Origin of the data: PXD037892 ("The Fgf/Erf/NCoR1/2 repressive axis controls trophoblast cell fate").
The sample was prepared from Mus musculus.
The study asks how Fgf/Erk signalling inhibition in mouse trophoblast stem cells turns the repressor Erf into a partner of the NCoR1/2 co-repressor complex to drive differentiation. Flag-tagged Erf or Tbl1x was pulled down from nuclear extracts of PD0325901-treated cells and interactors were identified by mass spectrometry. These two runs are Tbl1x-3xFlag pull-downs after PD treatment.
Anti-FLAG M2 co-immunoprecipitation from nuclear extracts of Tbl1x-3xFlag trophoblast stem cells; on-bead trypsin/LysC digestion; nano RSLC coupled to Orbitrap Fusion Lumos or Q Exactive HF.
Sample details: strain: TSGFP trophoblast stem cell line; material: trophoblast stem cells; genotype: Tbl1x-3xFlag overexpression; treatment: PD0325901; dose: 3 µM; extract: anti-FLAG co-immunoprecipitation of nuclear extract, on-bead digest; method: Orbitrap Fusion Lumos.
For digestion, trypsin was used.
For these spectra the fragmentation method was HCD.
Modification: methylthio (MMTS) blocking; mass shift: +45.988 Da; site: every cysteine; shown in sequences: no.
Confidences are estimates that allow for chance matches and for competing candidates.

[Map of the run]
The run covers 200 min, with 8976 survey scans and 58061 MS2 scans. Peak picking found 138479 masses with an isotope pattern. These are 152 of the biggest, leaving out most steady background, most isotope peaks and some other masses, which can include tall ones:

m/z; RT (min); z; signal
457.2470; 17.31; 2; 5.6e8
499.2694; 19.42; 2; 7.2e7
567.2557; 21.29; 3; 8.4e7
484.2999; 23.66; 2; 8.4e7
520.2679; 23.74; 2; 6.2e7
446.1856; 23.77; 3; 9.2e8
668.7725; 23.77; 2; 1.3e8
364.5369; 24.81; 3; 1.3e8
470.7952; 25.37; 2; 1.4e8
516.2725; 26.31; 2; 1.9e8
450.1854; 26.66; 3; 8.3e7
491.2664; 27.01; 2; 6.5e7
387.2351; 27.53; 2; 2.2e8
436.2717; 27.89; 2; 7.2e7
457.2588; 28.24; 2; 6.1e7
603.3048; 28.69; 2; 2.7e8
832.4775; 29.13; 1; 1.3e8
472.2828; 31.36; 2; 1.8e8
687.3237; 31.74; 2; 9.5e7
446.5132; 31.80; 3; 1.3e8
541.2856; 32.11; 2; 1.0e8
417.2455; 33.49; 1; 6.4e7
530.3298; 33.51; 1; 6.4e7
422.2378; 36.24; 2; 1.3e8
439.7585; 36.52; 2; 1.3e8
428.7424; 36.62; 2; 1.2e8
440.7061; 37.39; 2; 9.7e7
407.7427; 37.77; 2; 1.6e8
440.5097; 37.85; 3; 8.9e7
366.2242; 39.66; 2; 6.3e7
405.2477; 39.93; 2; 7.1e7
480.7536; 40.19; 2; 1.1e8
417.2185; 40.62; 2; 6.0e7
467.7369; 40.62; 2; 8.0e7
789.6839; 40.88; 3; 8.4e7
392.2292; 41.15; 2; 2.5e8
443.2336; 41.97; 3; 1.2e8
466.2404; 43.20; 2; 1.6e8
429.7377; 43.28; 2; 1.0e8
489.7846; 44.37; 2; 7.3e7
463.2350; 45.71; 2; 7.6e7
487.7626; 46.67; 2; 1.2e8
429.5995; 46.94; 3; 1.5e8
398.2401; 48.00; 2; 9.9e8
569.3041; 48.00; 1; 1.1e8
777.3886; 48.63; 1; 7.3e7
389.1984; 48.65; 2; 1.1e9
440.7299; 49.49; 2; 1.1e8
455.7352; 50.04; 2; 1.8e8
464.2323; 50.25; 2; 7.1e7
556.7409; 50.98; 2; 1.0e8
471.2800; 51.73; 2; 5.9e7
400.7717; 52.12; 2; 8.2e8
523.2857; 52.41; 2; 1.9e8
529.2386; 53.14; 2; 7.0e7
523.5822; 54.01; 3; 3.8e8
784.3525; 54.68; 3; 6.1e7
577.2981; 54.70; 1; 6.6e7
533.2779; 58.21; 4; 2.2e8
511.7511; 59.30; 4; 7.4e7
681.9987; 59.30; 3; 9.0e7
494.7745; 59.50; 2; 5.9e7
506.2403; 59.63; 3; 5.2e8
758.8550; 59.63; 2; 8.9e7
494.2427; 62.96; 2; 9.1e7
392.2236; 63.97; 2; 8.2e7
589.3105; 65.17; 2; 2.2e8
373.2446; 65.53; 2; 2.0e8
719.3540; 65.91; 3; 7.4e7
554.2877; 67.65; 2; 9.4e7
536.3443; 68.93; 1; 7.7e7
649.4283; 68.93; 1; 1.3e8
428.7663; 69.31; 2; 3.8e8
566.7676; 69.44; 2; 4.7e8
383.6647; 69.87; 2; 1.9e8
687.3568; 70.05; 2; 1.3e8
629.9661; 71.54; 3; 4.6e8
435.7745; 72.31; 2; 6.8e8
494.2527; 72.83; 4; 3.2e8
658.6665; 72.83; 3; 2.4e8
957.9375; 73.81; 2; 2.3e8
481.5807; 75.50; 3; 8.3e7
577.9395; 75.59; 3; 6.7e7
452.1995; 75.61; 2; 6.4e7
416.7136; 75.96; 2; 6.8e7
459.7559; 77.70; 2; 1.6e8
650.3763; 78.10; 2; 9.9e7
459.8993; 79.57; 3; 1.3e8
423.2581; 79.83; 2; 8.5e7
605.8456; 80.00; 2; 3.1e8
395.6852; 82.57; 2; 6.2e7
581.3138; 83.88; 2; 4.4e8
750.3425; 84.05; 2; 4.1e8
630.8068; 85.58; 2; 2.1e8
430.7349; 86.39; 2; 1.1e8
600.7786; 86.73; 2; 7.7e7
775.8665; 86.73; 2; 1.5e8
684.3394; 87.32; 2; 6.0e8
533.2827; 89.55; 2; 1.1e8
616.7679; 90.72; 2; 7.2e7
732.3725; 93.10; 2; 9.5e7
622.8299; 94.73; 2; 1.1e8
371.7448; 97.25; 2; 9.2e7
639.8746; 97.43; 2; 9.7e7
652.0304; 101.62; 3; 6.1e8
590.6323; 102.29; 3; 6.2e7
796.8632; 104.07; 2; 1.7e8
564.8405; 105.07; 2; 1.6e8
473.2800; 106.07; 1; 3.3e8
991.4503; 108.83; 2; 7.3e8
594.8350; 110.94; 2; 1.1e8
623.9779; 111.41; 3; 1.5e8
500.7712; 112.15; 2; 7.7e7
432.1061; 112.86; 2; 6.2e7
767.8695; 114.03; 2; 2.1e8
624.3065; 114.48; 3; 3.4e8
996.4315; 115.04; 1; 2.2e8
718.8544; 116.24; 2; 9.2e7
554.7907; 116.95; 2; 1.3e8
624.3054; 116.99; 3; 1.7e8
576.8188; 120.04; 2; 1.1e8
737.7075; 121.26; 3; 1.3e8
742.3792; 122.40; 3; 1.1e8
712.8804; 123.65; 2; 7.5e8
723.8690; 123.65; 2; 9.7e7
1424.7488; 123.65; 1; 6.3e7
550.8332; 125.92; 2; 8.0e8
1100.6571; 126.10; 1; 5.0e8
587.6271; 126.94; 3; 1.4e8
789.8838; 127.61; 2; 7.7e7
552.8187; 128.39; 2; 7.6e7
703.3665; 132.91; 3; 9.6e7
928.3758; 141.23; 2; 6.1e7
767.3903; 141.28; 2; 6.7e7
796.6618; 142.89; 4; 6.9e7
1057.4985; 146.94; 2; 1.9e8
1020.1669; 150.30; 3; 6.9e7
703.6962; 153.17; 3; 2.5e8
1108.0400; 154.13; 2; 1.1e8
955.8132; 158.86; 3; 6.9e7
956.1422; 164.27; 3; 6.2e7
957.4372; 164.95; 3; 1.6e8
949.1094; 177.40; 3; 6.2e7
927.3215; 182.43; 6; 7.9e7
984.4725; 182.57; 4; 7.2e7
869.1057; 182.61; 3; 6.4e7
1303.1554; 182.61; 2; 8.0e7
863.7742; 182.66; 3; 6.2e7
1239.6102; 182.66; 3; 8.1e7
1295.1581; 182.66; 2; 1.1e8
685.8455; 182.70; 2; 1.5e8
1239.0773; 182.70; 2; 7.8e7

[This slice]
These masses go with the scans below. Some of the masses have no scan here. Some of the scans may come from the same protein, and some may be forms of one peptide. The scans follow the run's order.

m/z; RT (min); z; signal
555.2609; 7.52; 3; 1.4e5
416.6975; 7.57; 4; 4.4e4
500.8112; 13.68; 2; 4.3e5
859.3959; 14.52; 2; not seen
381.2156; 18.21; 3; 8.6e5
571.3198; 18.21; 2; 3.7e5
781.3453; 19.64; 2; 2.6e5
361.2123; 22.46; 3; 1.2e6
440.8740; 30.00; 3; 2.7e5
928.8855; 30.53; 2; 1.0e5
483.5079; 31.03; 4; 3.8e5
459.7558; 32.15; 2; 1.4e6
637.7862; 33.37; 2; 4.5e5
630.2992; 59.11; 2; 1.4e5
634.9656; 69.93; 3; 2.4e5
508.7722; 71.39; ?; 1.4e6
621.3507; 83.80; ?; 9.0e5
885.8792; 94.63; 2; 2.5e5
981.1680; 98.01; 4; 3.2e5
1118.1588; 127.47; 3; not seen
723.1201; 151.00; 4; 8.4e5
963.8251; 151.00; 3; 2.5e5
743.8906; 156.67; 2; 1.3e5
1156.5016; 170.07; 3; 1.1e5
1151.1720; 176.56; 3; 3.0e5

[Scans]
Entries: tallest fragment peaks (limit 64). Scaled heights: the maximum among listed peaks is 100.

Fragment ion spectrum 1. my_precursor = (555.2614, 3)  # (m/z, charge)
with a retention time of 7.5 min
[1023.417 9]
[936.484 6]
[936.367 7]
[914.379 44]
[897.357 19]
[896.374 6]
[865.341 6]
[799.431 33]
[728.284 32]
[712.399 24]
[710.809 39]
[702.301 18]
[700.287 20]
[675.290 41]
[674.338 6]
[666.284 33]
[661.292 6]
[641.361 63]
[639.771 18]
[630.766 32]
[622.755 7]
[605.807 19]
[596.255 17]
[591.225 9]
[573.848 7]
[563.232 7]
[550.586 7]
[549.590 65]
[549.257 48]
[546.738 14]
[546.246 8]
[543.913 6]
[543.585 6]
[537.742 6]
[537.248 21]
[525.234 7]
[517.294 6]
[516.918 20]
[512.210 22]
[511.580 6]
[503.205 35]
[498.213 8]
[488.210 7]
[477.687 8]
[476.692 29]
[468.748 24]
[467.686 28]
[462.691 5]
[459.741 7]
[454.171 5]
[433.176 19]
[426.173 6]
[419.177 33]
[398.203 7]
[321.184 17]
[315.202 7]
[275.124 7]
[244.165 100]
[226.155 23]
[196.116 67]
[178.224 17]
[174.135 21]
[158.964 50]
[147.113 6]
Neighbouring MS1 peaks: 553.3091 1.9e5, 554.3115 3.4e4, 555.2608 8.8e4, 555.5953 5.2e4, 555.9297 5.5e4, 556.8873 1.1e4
ID: DSNHHHHSAPASAAPK, 0.99
Protein: Peregrin (Brpf1, B2RRD7)
Fragment ions:
147.113,y1
226.155,y2-18
244.165,y2
275.124,internal-HH
315.202,y3
321.184,y7^2
398.203,internal-PASAA
426.173,a4
433.176,b7^2
454.171,b4
459.741,y10-18^2
467.686,b8-18^2
468.748,y10^2
476.692,b8^2
503.205,b9-18^2
512.210,b9^2
516.918,y15^3
549.257,precursor-18^3
549.590,precursor-17^3
563.232,a5
591.225,b5
596.255,b11^2
605.807,y12^2
630.766,b12-18^2
639.771,b12^2
641.361,y7
666.284,b13-18^2
674.338,y13^2
675.290,b13^2
700.287,a6
702.301,b14-17^2
710.809,b14^2
712.399,y8
728.284,b6
799.431,y9
865.341,b7
936.484,y10
1023.417,b9

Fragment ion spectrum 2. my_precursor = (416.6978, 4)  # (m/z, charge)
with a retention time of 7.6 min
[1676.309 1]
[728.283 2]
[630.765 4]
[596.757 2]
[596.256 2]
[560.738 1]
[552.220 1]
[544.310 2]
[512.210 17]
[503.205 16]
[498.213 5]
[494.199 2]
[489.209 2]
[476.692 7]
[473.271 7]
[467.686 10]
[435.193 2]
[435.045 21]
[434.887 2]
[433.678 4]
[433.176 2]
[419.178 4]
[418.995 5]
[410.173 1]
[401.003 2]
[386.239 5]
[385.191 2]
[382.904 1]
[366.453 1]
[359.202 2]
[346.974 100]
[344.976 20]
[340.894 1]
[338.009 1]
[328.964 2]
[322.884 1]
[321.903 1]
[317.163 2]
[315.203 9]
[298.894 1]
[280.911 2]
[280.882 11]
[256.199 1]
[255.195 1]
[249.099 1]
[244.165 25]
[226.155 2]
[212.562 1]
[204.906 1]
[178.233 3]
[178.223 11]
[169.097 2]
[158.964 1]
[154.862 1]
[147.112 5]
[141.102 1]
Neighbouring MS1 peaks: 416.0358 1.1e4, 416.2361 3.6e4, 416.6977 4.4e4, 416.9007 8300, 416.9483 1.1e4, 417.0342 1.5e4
Same neutral mass as scan 1, at another charge and at about the same time. The peaks in common include that scan's b6, b7^2, b8^2, b9^2, b11^2, y1, y2 and y3.
ID: DSNHHHHSAPASAAPK, 0.99
Protein: Peregrin (Brpf1, B2RRD7)
Fragment ions:
147.112,y1
226.155,y2-18
244.165,y2
315.203,y3
386.239,y4
433.176,b7^2
467.686,b8-18^2
473.271,y5
476.692,b8^2
503.205,b9-18^2
512.210,b9^2
544.310,y6
552.220,b10-17^2
560.738,b10^2
596.256,b11^2
596.757,b11^2 M+1
630.765,b12-18^2
728.283,b6

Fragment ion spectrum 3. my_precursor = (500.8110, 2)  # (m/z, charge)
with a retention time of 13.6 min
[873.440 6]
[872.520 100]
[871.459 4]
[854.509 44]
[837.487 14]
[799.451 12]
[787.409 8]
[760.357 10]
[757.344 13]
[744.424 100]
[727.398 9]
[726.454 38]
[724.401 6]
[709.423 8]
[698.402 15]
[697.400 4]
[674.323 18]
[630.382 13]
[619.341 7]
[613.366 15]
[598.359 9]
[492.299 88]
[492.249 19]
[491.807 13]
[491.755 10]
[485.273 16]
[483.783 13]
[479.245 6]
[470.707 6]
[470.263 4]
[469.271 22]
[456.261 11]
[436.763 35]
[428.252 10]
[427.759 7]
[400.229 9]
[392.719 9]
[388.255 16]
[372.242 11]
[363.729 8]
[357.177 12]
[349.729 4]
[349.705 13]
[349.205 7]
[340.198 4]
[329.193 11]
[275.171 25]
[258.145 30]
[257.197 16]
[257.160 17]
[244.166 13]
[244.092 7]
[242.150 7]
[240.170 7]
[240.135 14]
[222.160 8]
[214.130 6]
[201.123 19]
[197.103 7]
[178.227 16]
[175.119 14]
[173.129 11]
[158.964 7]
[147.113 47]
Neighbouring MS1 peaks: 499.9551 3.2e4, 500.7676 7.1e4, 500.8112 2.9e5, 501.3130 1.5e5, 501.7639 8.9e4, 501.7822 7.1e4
ID: KKNELLQK, 0.99
Protein: Deoxynucleotidyltransferase terminal-interacting protein 2 (Dnttip2, Q8R2M2)
Fragment ions:
147.113,y1
240.170,b2-17
242.150,internal-LQ
244.092,internal-NE
257.160,y2-18
257.197,b2
258.145,y2-17
275.171,y2
357.177,internal-NEL
363.729,b6^2
388.255,y3
427.759,b7^2
428.252,y7-17^2
436.763,y7^2
470.263,internal-NELL
485.273,internal-KNEL
491.807,precursor-18^2
492.299,precursor-17^2
613.366,b5
630.382,y5
709.423,b6-17
726.454,b6
727.398,y6-17
744.424,y6
837.487,b7-17
854.509,b7
872.520,y7

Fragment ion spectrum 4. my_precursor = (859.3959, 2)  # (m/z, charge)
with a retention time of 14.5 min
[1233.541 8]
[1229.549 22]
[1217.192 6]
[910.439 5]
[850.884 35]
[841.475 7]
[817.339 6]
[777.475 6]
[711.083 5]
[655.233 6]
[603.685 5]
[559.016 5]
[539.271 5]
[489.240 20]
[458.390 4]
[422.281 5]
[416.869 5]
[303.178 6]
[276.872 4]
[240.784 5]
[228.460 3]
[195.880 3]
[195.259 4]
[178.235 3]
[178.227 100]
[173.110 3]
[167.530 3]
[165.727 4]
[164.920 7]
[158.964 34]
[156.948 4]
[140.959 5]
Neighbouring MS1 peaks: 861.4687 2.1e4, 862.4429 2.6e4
ID: RQAEQSSAAGQDGEAGR, 0.60
Protein: RNA-binding protein PNO1 (Pno1, Q9CPS7), if the peptide is right
Fragment ions:
303.178,y3
489.240,y5
850.884,precursor-17^2
1229.549,b12
1233.541,y13

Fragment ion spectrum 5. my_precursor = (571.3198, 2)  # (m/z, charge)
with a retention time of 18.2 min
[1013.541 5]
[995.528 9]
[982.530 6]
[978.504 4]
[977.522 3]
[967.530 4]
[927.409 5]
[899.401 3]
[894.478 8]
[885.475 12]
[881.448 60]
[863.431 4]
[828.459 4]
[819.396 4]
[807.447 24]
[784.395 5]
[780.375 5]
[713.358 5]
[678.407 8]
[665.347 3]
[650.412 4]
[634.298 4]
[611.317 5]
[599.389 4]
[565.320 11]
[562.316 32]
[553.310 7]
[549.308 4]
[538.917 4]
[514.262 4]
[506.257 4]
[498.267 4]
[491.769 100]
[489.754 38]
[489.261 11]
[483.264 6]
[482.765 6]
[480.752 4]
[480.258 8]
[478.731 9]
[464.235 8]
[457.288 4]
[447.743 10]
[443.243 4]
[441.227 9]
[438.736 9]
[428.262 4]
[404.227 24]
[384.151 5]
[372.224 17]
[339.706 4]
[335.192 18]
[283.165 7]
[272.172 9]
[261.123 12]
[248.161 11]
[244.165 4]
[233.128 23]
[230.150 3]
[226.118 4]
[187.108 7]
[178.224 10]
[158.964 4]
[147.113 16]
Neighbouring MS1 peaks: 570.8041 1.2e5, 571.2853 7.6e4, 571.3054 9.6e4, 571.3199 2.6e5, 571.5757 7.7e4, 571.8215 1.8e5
ID: RIGTHLESTK, 0.99
Protein: Deoxynucleotidyltransferase terminal-interacting protein 2 (Dnttip2, Q8R2M2)
Fragment ions:
147.113,y1
230.150,y2-18
248.161,y2
283.165,b5^2
335.192,y3
339.706,b6^2
404.227,b7^2
428.262,b4
438.736,b8-18^2
447.743,b8^2
464.235,y4
489.261,b9-18^2
489.754,b9-17^2
498.267,b9^2
562.316,precursor-18^2
565.320,b5
650.412,a6
678.407,b6
807.447,b7
894.478,b8
967.530,y9-18
977.522,b9-18
978.504,b9-17
995.528,b9

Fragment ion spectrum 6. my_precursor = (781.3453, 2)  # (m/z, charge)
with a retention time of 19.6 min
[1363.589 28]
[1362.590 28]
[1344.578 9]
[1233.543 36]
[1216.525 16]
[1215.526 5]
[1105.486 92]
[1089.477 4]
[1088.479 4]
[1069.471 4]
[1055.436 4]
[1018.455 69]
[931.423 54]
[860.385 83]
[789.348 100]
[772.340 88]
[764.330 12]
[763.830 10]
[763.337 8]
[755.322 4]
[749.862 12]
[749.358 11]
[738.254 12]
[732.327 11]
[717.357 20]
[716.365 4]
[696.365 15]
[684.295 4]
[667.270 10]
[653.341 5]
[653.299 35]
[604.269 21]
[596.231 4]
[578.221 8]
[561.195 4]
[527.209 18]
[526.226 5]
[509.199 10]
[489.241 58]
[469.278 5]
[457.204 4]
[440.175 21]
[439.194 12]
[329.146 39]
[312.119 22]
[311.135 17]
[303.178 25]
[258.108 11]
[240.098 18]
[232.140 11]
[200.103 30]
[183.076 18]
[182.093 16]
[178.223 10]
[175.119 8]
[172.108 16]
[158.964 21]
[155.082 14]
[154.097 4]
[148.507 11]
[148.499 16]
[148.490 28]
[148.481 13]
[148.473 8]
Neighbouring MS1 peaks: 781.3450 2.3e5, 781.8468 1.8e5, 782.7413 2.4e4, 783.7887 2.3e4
ID: QAEQSSAAGQDGEAGR, 0.99
Protein: RNA-binding protein PNO1 (Pno1, Q9CPS7)
Fragment ions:
172.108,a2
175.119,y1
182.093,b2-18
183.076,b2-17
200.103,b2
232.140,y2
240.098,internal-EQ-18
258.108,internal-EQ
303.178,y3
311.135,b3-18
312.119,b3-17
329.146,b3
439.194,b4-18
440.175,b4-17
457.204,b4
489.241,y5
526.226,b5-18
527.209,b5-17
604.269,y6
684.295,b7-18
732.327,y7
772.340,precursor-18^2
789.348,y8
860.385,y9
931.423,y10
1018.455,y11
1055.436,b11-18
1105.486,y12
1215.526,y13-18
1216.525,y13-17
1233.543,y13
1344.578,y14-18
1362.590,y14
1363.589,y14 M+1

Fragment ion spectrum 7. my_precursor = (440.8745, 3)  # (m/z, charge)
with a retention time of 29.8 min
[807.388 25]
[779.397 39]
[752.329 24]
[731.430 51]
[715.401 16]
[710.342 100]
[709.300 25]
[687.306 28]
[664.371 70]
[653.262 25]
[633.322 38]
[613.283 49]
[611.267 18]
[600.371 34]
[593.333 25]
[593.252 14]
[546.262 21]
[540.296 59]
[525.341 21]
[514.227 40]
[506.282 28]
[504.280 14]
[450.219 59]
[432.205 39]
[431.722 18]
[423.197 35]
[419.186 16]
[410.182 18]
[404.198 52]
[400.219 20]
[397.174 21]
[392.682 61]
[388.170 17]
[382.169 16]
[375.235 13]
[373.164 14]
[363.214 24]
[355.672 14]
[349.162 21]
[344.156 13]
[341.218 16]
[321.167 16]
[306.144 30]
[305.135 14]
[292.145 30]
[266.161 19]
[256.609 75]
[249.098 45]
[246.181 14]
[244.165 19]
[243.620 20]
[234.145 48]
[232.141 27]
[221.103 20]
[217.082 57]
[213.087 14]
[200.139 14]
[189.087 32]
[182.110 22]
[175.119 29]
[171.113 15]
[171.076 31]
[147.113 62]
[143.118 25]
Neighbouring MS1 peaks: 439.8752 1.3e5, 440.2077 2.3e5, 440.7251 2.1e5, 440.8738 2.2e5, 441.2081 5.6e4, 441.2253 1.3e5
ID: KHCVPPYSESK, 0.99
Protein: Deoxynucleotidyltransferase terminal-interacting protein 2 (Dnttip2, Q8R2M2)
Fragment ions:
147.113,y1
234.145,y2
266.161,b2
306.144,b5^2
355.672,y6^2
404.198,y7^2
432.205,y4-18
450.219,y4
514.227,b4
613.283,y5
710.342,y6
807.388,y7

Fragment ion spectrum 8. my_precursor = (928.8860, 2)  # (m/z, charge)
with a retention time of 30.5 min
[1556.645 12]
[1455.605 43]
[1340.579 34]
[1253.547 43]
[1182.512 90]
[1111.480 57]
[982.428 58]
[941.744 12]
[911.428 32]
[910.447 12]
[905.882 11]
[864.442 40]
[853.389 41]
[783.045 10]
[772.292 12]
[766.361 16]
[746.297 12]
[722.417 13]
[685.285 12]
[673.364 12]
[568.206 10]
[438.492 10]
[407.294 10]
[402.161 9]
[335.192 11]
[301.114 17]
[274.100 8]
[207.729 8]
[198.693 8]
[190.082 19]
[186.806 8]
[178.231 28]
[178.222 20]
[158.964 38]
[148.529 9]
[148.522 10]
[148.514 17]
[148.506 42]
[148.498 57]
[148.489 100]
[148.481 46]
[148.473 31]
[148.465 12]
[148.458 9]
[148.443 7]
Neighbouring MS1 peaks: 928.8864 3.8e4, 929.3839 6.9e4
ID: DGQTDSAAEESSSQETSK, 0.99
Protein: Peregrin (Brpf1, B2RRD7)
Fragment ions:
274.100,internal-DSA
301.114,b3
335.192,y3
402.161,b4
746.297,b8
766.361,y7
853.389,y8
982.428,y9
1111.480,y10
1182.512,y11
1253.547,y12
1340.579,y13
1455.605,y14
1556.645,y15

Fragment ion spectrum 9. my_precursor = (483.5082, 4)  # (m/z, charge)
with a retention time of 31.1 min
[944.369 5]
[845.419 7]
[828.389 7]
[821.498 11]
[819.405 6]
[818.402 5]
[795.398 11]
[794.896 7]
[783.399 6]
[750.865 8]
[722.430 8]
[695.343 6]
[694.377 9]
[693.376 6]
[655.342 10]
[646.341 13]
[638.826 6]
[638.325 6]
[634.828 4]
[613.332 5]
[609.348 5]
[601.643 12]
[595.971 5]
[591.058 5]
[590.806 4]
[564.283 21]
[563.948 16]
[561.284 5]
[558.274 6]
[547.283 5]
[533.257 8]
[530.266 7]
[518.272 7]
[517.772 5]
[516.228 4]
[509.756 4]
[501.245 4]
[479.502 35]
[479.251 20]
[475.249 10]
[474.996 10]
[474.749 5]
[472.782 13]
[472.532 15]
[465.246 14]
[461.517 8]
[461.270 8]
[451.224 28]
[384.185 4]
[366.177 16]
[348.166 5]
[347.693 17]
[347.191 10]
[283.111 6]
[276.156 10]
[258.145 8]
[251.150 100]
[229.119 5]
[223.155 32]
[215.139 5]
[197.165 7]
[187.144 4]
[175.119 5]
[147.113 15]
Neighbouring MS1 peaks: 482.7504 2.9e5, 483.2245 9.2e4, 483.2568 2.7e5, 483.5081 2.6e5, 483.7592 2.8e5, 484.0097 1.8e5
ID: KLTAQNHQNLHIQEEK, 0.99
Protein: Deoxynucleotidyltransferase terminal-interacting protein 2 (Dnttip2, Q8R2M2)
Fragment ions:
147.113,y1
258.145,y2-18
276.156,y2
479.251,precursor-17^4
479.502,precursor-17^4 M+1
509.756,b9-17^2
516.228,y4-17
518.272,b9^2
530.266,y13^3
533.257,y4
561.284,y9-17^2
563.948,y14^3
564.283,y14^3 M+1
601.643,y15^3
634.828,b11-17^2
638.325,y10^2
638.826,y10^2 M+1
646.341,y5
695.343,y11^2
750.865,y12-17^2
783.399,y6
794.896,y13^2
795.398,y13^2 M+1
845.419,y14^2

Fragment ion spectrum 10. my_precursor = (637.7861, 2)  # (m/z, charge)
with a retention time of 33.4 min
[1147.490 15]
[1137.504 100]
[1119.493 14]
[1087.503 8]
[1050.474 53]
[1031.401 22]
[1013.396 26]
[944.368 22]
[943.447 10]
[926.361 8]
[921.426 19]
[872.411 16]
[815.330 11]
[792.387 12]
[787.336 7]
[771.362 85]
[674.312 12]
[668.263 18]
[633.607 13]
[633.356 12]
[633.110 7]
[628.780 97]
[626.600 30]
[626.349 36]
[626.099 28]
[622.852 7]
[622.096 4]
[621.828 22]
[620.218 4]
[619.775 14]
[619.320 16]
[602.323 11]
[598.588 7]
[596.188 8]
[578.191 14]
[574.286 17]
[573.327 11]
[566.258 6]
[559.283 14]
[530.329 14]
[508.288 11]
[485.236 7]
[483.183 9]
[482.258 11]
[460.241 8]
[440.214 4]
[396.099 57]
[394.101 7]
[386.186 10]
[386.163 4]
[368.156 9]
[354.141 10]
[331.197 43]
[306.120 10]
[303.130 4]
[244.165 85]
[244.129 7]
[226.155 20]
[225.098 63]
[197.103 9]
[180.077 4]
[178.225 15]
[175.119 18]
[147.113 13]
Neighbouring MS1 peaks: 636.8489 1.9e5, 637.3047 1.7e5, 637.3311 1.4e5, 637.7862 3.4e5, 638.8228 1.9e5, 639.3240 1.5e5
ID: HSEEANFESPK, 0.99
Protein: DNA-directed RNA polymerase I subunit RPA43 (Polr1f, Q78WZ7)
Fragment ions:
147.113,y1
197.103,a2
225.098,b2
226.155,y2-18
244.165,y2
331.197,y3
354.141,b3
460.241,y4
483.183,b4
628.780,precursor-18^2
668.263,b6
787.336,a7
792.387,y7
815.330,b7
921.426,y8
926.361,b8-18
944.368,b8
1013.396,b9-18
1031.401,b9
1050.474,y9
1119.493,y10-18
1137.504,y10

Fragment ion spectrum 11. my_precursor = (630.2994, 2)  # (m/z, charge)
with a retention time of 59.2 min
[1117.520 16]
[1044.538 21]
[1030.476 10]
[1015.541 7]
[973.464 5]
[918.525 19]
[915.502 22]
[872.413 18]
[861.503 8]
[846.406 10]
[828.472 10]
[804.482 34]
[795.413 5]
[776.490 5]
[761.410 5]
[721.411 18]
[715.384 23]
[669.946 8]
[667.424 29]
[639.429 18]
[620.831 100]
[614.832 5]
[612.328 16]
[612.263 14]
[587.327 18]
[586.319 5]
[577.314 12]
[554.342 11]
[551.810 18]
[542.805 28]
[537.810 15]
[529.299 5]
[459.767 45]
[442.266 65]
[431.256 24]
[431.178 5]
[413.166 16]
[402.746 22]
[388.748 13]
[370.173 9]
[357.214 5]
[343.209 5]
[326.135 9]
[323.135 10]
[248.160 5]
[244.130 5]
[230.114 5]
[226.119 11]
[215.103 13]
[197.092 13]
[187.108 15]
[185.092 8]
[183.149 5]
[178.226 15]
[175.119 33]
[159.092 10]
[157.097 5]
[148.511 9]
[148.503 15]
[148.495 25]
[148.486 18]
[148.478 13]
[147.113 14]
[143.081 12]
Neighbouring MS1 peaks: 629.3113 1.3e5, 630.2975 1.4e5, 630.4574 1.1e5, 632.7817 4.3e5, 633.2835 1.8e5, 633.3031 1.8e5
ID: AASGTWEDPPTK, 0.99
Protein: Zinc finger protein 646 (Zfp646, Q6NV66)
Fragment ions:
143.081,b2
147.113,y1
159.092,imm(W)
230.114,b3
248.160,y2
370.173,b5-18
442.266,y4
872.413,y7
973.464,y8
1030.476,y9
1117.520,y10

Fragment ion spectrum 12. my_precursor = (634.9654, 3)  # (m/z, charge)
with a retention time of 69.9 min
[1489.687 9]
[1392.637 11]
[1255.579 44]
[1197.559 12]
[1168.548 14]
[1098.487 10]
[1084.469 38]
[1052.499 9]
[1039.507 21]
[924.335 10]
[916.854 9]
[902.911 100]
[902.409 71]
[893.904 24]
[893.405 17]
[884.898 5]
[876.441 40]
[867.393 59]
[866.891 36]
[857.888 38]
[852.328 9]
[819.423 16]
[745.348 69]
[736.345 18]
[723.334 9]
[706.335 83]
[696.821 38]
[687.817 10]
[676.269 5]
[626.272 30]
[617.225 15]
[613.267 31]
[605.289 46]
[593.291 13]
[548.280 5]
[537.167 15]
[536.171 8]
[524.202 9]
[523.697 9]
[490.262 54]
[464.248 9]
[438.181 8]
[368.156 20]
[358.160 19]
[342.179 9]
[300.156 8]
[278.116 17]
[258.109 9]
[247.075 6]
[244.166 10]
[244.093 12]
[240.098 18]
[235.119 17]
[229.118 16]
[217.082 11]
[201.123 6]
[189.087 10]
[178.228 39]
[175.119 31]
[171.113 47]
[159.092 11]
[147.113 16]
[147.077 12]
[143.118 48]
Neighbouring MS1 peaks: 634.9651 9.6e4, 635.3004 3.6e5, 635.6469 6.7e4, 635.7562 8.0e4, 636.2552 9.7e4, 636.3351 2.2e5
ID: VAENPHSEYGLTDSVER, 0.99
Protein: Protein dpy-30 homolog (Dpy30, Q99LT0)
Fragment ions:
143.118,a2
171.113,b2
175.119,y1
189.087,internal-SE-28
201.123,internal-VE-28
217.082,internal-SE
229.118,internal-VE
235.119,internal-PH
244.093,internal-EN
300.156,b3
490.262,y4
605.289,y5
687.817,y12-18^2
696.821,y12^2
706.335,y6
736.345,y13-18^2
745.348,y13^2
819.423,y7
857.888,y15-18^2
866.891,y15^2
867.393,y15^2 M+1
876.441,y8
893.405,y16-18^2
893.904,y16-17^2
902.409,y16^2
902.911,y16^2 M+1
1039.507,y9
1084.469,b10
1168.548,y10
1197.559,b11
1255.579,y11
1392.637,y12
1489.687,y13

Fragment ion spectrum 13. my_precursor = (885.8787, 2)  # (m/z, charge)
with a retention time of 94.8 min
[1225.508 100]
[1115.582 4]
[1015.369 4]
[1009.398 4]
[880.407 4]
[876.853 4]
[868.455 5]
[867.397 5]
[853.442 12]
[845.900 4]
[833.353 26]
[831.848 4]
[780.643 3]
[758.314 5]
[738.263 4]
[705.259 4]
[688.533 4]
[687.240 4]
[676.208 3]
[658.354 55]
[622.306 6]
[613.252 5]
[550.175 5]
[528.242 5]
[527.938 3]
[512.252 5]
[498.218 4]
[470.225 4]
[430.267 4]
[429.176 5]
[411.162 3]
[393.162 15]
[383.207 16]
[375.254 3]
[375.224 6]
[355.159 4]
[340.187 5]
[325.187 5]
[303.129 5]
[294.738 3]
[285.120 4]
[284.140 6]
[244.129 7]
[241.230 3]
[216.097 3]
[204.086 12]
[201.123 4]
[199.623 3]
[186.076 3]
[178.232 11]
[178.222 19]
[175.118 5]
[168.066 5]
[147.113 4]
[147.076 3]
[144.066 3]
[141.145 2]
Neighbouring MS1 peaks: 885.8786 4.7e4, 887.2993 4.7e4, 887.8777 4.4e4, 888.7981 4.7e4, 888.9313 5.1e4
ID: SSQSGVPLECDTKPCK, 0.80
Protein: Deoxynucleotidyltransferase terminal-interacting protein 2 (Dnttip2, Q8R2M2), if the peptide is right
Fragment ions:
147.076,a2
147.113,y1
244.129,internal-SGV
285.120,b3-18
303.129,b3
340.187,internal-PLE
393.162,y3
429.176,b5-18
528.242,b6-18
613.252,y10^2
622.306,y5
705.259,internal-PLECDT
833.353,y15-18^2
1015.369,y8
1225.508,y10

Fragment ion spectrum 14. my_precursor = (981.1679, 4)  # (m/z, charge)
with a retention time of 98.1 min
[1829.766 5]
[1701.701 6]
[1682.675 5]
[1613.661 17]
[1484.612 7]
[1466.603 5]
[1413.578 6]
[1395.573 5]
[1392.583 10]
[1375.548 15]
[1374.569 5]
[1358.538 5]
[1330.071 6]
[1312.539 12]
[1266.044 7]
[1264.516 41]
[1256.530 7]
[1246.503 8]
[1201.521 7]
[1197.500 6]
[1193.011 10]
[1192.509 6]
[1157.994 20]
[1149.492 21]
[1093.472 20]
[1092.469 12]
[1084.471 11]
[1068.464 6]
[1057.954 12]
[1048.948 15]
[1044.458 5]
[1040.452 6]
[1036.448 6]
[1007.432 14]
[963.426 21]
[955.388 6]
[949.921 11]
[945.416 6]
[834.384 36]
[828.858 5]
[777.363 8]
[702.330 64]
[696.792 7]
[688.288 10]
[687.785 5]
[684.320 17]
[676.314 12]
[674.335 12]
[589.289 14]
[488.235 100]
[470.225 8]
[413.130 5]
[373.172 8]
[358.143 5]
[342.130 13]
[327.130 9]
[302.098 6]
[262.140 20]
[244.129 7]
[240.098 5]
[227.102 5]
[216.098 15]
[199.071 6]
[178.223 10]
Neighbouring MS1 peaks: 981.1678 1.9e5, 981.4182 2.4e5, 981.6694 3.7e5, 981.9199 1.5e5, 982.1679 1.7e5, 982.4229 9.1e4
ID: KDEESIPMETEETHLEDTAESQQN(+0.98)GEEGTSTPEDK, 0.90
Protein: SWI/SNF-related matrix-associated actin-dependent regulator of chromatin subfamily E member 1 (Smarce1, O54941)
Fragment ions:
216.098,internal-SQ
227.102,b2-17
244.129,b2
262.140,y2
302.098,internal-N(+0.98)GE
342.130,internal-PED
358.143,internal-PME
373.172,b3
470.225,y4-18
488.235,y4
589.289,y5
674.335,a6
676.314,y6
684.320,b6-18
687.785,y13-18^2
696.792,y13^2
702.330,b6
777.363,y7
828.858,b14^2
834.384,y8
945.416,y9-18
949.921,b16^2
963.426,y9
1007.432,b17^2
1048.948,b18-18^2
1057.954,b18^2
1084.471,b19-18^2
1092.469,y10
1093.472,b19^2
1149.492,y11
1157.994,b20^2
1192.509,b21-18^2
1193.011,b21-17^2
1201.521,b21^2
1246.503,y12-18
1256.530,b22-18^2
1264.516,y12
1374.569,y13-18
1375.548,y13-17
1392.583,y13

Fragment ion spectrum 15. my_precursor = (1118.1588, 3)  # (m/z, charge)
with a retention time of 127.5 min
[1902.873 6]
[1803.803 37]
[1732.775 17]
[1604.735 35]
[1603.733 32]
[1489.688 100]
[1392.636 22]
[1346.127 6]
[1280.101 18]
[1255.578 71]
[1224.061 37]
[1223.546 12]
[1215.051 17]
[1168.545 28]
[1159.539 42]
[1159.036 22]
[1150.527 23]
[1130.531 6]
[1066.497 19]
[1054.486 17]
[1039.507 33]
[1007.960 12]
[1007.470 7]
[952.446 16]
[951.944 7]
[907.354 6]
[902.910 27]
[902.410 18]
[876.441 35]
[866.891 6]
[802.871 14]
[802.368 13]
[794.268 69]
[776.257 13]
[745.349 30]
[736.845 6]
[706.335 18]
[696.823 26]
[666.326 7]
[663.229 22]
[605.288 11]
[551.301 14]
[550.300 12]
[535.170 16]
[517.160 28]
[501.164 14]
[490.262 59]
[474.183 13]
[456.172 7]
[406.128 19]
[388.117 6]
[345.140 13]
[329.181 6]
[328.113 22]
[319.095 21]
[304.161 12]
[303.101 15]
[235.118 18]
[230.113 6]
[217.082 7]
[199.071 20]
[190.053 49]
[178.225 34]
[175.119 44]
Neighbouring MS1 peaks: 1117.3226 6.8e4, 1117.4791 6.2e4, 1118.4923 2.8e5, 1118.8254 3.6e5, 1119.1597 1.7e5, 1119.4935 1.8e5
Compared with scan 12, this peptide measures about 1449.58 Da heavier. Recurring here: scan 12's y10, y11, y12, y12^2, y13, y13^2, y15^2 and y16^2.
ID: (+42.01)-M(+15.99)ESEQMLEGQTQVAENPHSEYGLTDSVER, 0.99
Protein: Protein dpy-30 homolog (Dpy30, Q99LT0)
Fragment ions:
175.119,y1
190.053,b1
199.071,internal-ES-18
217.082,internal-ES
230.113,internal-QT
235.118,internal-PH
304.161,y2
319.095,b2
329.181,internal-TQV
345.140,internal-SEQ
388.117,b3-18
406.128,b3
474.183,internal-ESEQ
490.262,y4
517.160,b4-18
535.170,b4
605.288,y5
663.229,b5
696.823,y12^2
706.335,y6
745.349,y13^2
776.257,b6-18
794.268,b6
802.368,y14^2
802.871,y14^2 M+1
866.891,y15^2
876.441,y8
902.410,y16^2
902.910,y16^2 M+1
907.354,b7
951.944,y17^2
1039.507,y9
1066.497,y19^2
1130.531,y20^2
1150.527,y10-18
1159.036,y21^2
1159.539,y21^2 M+1
1168.545,y10
1215.051,y22-17^2
1223.546,y22^2
1255.578,y11
1280.101,y23^2
1392.636,y12
1489.688,y13
1603.733,y14
1604.735,y14 M+1
1732.775,y15
1803.803,y16
1902.873,y17

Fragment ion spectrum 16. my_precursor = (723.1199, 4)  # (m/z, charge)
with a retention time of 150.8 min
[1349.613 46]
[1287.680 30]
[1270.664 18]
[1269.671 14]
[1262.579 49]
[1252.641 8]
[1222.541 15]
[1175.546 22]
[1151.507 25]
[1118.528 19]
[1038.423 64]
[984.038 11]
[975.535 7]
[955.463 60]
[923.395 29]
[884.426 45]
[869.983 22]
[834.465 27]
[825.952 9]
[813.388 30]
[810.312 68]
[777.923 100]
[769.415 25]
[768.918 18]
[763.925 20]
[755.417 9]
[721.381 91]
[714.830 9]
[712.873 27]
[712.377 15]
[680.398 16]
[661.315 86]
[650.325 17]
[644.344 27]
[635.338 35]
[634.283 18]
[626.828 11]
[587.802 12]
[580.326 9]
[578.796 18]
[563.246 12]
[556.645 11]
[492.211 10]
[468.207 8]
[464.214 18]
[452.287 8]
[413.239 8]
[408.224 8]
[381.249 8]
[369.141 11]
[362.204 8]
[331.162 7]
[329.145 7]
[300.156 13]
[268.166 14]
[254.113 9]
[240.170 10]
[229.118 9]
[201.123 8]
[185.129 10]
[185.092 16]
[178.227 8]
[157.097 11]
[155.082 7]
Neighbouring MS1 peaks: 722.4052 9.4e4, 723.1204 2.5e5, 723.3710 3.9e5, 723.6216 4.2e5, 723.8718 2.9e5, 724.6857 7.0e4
ID: QVASHVGLHSASIPGILALDLCPSDTNK, 0.90
Protein: Pre-mRNA-processing factor 19 (Prpf19, Q99KP6)
Fragment ions:
155.082,internal-PG
157.097,internal-VG
185.092,internal-PS
185.129,internal-LA
201.123,internal-SI
229.118,internal-LD
268.166,internal-IPG
300.156,internal-ALD
331.162,y6^2
362.204,y3
381.249,internal-IPGI
413.239,internal-LALD
452.287,internal-PGILA
556.645,b17^3
578.796,b12-18^2
580.326,b18^3
587.802,b12^2
635.338,b13-18^2
644.344,b13^2
661.315,y6
712.377,b15-18^2
712.873,b15-17^2
721.381,b15^2
768.918,b16-18^2
769.415,b16-17^2
777.923,b16^2
810.312,y7
825.952,b17-17^2
834.465,b17^2
869.983,b18^2
923.395,y8
984.038,b20^2
1038.423,y9
1151.507,y10
1222.541,y11
1252.641,y24^2
1269.671,b13-18
1270.664,b13-17
1287.680,b13

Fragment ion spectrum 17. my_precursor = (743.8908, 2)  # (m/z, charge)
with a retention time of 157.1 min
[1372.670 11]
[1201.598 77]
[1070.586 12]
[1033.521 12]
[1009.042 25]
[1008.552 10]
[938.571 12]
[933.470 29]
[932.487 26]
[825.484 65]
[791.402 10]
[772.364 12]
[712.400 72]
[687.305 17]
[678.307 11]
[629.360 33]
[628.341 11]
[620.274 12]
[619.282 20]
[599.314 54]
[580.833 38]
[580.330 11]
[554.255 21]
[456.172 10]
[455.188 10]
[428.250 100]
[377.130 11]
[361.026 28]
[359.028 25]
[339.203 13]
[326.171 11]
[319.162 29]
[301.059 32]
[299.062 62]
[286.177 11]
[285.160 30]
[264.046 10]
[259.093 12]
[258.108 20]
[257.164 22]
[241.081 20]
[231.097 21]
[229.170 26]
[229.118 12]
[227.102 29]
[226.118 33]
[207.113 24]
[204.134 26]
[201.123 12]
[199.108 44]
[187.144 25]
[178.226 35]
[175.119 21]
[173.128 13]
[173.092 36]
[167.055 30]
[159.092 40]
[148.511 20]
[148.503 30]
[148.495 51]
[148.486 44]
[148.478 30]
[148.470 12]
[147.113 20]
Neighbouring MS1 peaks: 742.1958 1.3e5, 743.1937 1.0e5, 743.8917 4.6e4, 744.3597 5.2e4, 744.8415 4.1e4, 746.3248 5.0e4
ID: TAICNLILGNPPSK, 0.99
Protein: RNA-binding protein PNO1 (Pno1, Q9CPS7)
Fragment ions:
147.113,y1
173.092,b2
286.177,b3
377.130,internal-ICN
428.250,y4
599.314,y6
712.400,y7
825.484,y8
938.571,y9
1201.598,y11

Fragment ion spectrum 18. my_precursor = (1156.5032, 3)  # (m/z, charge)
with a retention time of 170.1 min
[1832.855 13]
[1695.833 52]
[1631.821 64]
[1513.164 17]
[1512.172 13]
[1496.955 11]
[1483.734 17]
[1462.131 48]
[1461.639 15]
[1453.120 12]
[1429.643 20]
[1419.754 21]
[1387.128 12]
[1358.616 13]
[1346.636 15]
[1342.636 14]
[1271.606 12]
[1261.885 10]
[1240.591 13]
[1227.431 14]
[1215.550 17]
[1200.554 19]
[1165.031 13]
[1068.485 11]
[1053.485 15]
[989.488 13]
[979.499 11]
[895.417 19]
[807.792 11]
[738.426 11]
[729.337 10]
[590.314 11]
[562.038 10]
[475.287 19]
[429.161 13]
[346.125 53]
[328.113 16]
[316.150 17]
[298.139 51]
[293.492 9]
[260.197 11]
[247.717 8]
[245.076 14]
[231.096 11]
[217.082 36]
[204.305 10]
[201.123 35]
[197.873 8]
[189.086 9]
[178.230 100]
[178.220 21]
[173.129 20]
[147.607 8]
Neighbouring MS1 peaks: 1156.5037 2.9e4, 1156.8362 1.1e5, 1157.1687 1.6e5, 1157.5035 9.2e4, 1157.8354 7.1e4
ID: VTDETSGCSLTCAQFHPDGLIFGTGTM(+15.99)DSQIK, 0.90
Protein: Pre-mRNA-processing factor 19 (Prpf19, Q99KP6)
Fragment ions:
173.129,a2
201.123,b2
260.197,y2
298.139,b3-18
316.150,b3
328.113,internal-TDE-18
346.125,internal-TDE
475.287,y4
590.314,y5
895.417,y8
989.488,y10-64
1053.485,y10
1200.554,y11
1271.606,y23^2
1419.754,y14-64
1429.643,y27-64^2
1453.120,y27-17^2
1461.639,y27^2
1462.131,y27^2 M+1
1483.734,y14
1512.172,y28^2
1631.821,y16-64
1695.833,y16

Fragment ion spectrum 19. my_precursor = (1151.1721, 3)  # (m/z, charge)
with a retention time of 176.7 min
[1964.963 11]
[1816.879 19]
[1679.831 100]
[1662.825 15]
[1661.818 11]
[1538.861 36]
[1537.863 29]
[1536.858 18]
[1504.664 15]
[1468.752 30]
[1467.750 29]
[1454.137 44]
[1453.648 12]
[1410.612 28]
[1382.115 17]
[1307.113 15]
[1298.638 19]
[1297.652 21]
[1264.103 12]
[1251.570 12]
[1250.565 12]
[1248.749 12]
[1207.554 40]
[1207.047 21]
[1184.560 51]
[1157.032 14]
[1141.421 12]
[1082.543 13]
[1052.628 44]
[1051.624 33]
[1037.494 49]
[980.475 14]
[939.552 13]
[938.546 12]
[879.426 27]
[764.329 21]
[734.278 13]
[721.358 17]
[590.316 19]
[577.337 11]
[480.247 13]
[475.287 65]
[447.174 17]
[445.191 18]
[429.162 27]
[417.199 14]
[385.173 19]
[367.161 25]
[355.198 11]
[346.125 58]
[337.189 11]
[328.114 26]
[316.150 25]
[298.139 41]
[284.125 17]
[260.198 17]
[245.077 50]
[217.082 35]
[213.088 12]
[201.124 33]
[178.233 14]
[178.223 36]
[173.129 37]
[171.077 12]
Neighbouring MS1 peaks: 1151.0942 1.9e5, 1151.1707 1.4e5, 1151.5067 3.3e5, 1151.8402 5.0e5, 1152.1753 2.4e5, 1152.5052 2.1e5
Against scan 18, the neutral mass is about 15.99 Da lighter. Shared peaks include scan 18's b2, b3, y2, y4 and y5. Moved by the same mass: scan 18's y8 to 879.426, y10 to 1037.494, y11 to 1184.560, y14 to 1467.750, y16 to 1679.831.
ID: VTDETSGCSLTCAQFHPDGLIFGTGTMDSQIK, 0.99
Protein: Pre-mRNA-processing factor 19 (Prpf19, Q99KP6)
Fragment ions:
173.129,a2
201.124,b2
213.088,internal-PD
217.082,internal-TD
245.077,internal-DE
260.198,y2
298.139,b3-18
316.150,b3
328.114,internal-TDE-18
346.125,internal-TDE
417.199,a4
445.191,b4
447.174,internal-TDET
475.287,y4
590.316,y5
721.358,y6
879.426,y8
980.475,y9
1037.494,y10
1184.560,y11
1207.047,y22^2
1207.554,y22^2 M+1
1297.652,y12
1307.113,y24^2
1453.648,y27^2
1467.750,y14
1468.752,y14 M+1
1661.818,y16-18
1662.825,y16-17
1679.831,y16
1816.879,y17

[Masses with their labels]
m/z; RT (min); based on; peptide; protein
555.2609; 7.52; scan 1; DSNHHHHSAPASAAPK; Brpf1
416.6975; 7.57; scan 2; DSNHHHHSAPASAAPK; Brpf1
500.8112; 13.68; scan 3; KKNELLQK; Dnttip2
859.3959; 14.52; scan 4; RQAEQSSAAGQDGEAGR (uncertain); Pno1, if the peptide is right
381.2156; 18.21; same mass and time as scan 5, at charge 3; RIGTHLESTK; Dnttip2
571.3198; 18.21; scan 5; RIGTHLESTK; Dnttip2
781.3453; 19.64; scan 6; QAEQSSAAGQDGEAGR; Pno1
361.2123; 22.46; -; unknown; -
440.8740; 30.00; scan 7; KHCVPPYSESK; Dnttip2
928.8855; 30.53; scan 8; DGQTDSAAEESSSQETSK; Brpf1
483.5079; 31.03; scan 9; KLTAQNHQNLHIQEEK; Dnttip2
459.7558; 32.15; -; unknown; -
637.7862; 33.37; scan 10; HSEEANFESPK; Polr1f
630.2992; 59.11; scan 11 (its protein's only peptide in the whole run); AASGTWEDPPTK; Zfp646 (rests on one peptide)
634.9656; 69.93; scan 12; VAENPHSEYGLTDSVER; Dpy30
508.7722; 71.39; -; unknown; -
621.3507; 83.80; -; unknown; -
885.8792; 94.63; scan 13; SSQSGVPLECDTKPCK (uncertain); Dnttip2, if the peptide is right
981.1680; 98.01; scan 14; KDEESIPMETEETHLEDTAESQQN(+0.98)GEEGTSTPEDK; Smarce1
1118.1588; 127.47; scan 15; (+42.01)-M(+15.99)ESEQMLEGQTQVAENPHSEYGLTDSVER; Dpy30
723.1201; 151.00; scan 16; QVASHVGLHSASIPGILALDLCPSDTNK; Prpf19
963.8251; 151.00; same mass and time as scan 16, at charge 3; QVASHVGLHSASIPGILALDLCPSDTNK; Prpf19
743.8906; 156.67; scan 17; TAICNLILGNPPSK; Pno1
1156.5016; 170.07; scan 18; VTDETSGCSLTCAQFHPDGLIFGTGTM(+15.99)DSQIK; Prpf19
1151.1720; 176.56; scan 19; VTDETSGCSLTCAQFHPDGLIFGTGTMDSQIK; Prpf19

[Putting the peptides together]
- Scans 1, 2 and 8: 2 peptides of Peregrin (Brpf1, B2RRD7). These scans cover residues 159-174 and 853-870 of its 1212 residues.
- Scans 3, 5, 7 and 9: 4 peptides of Deoxynucleotidyltransferase terminal-interacting protein 2 (Dnttip2, Q8R2M2). These scans cover residues 26-35, 268-283, 601-608 and 618-628 of its 758 residues. Scan 13 may belong here too.
- Scans 6 and 17: 2 peptides of RNA-binding protein PNO1 (Pno1, Q9CPS7). These scans cover residues 27-42 and 219-232 of its 248 residues. Scan 4 may belong here too.
- Scans 12 and 15: 2 peptides of Protein dpy-30 homolog (Dpy30, Q99LT0). These scans cover residues 1-29 of its 99 residues.
- Scans 16, 18 and 19: 2 peptides of Pre-mRNA-processing factor 19 (Prpf19, Q99KP6). These scans cover residues 209-236 and 344-375 of its 504 residues.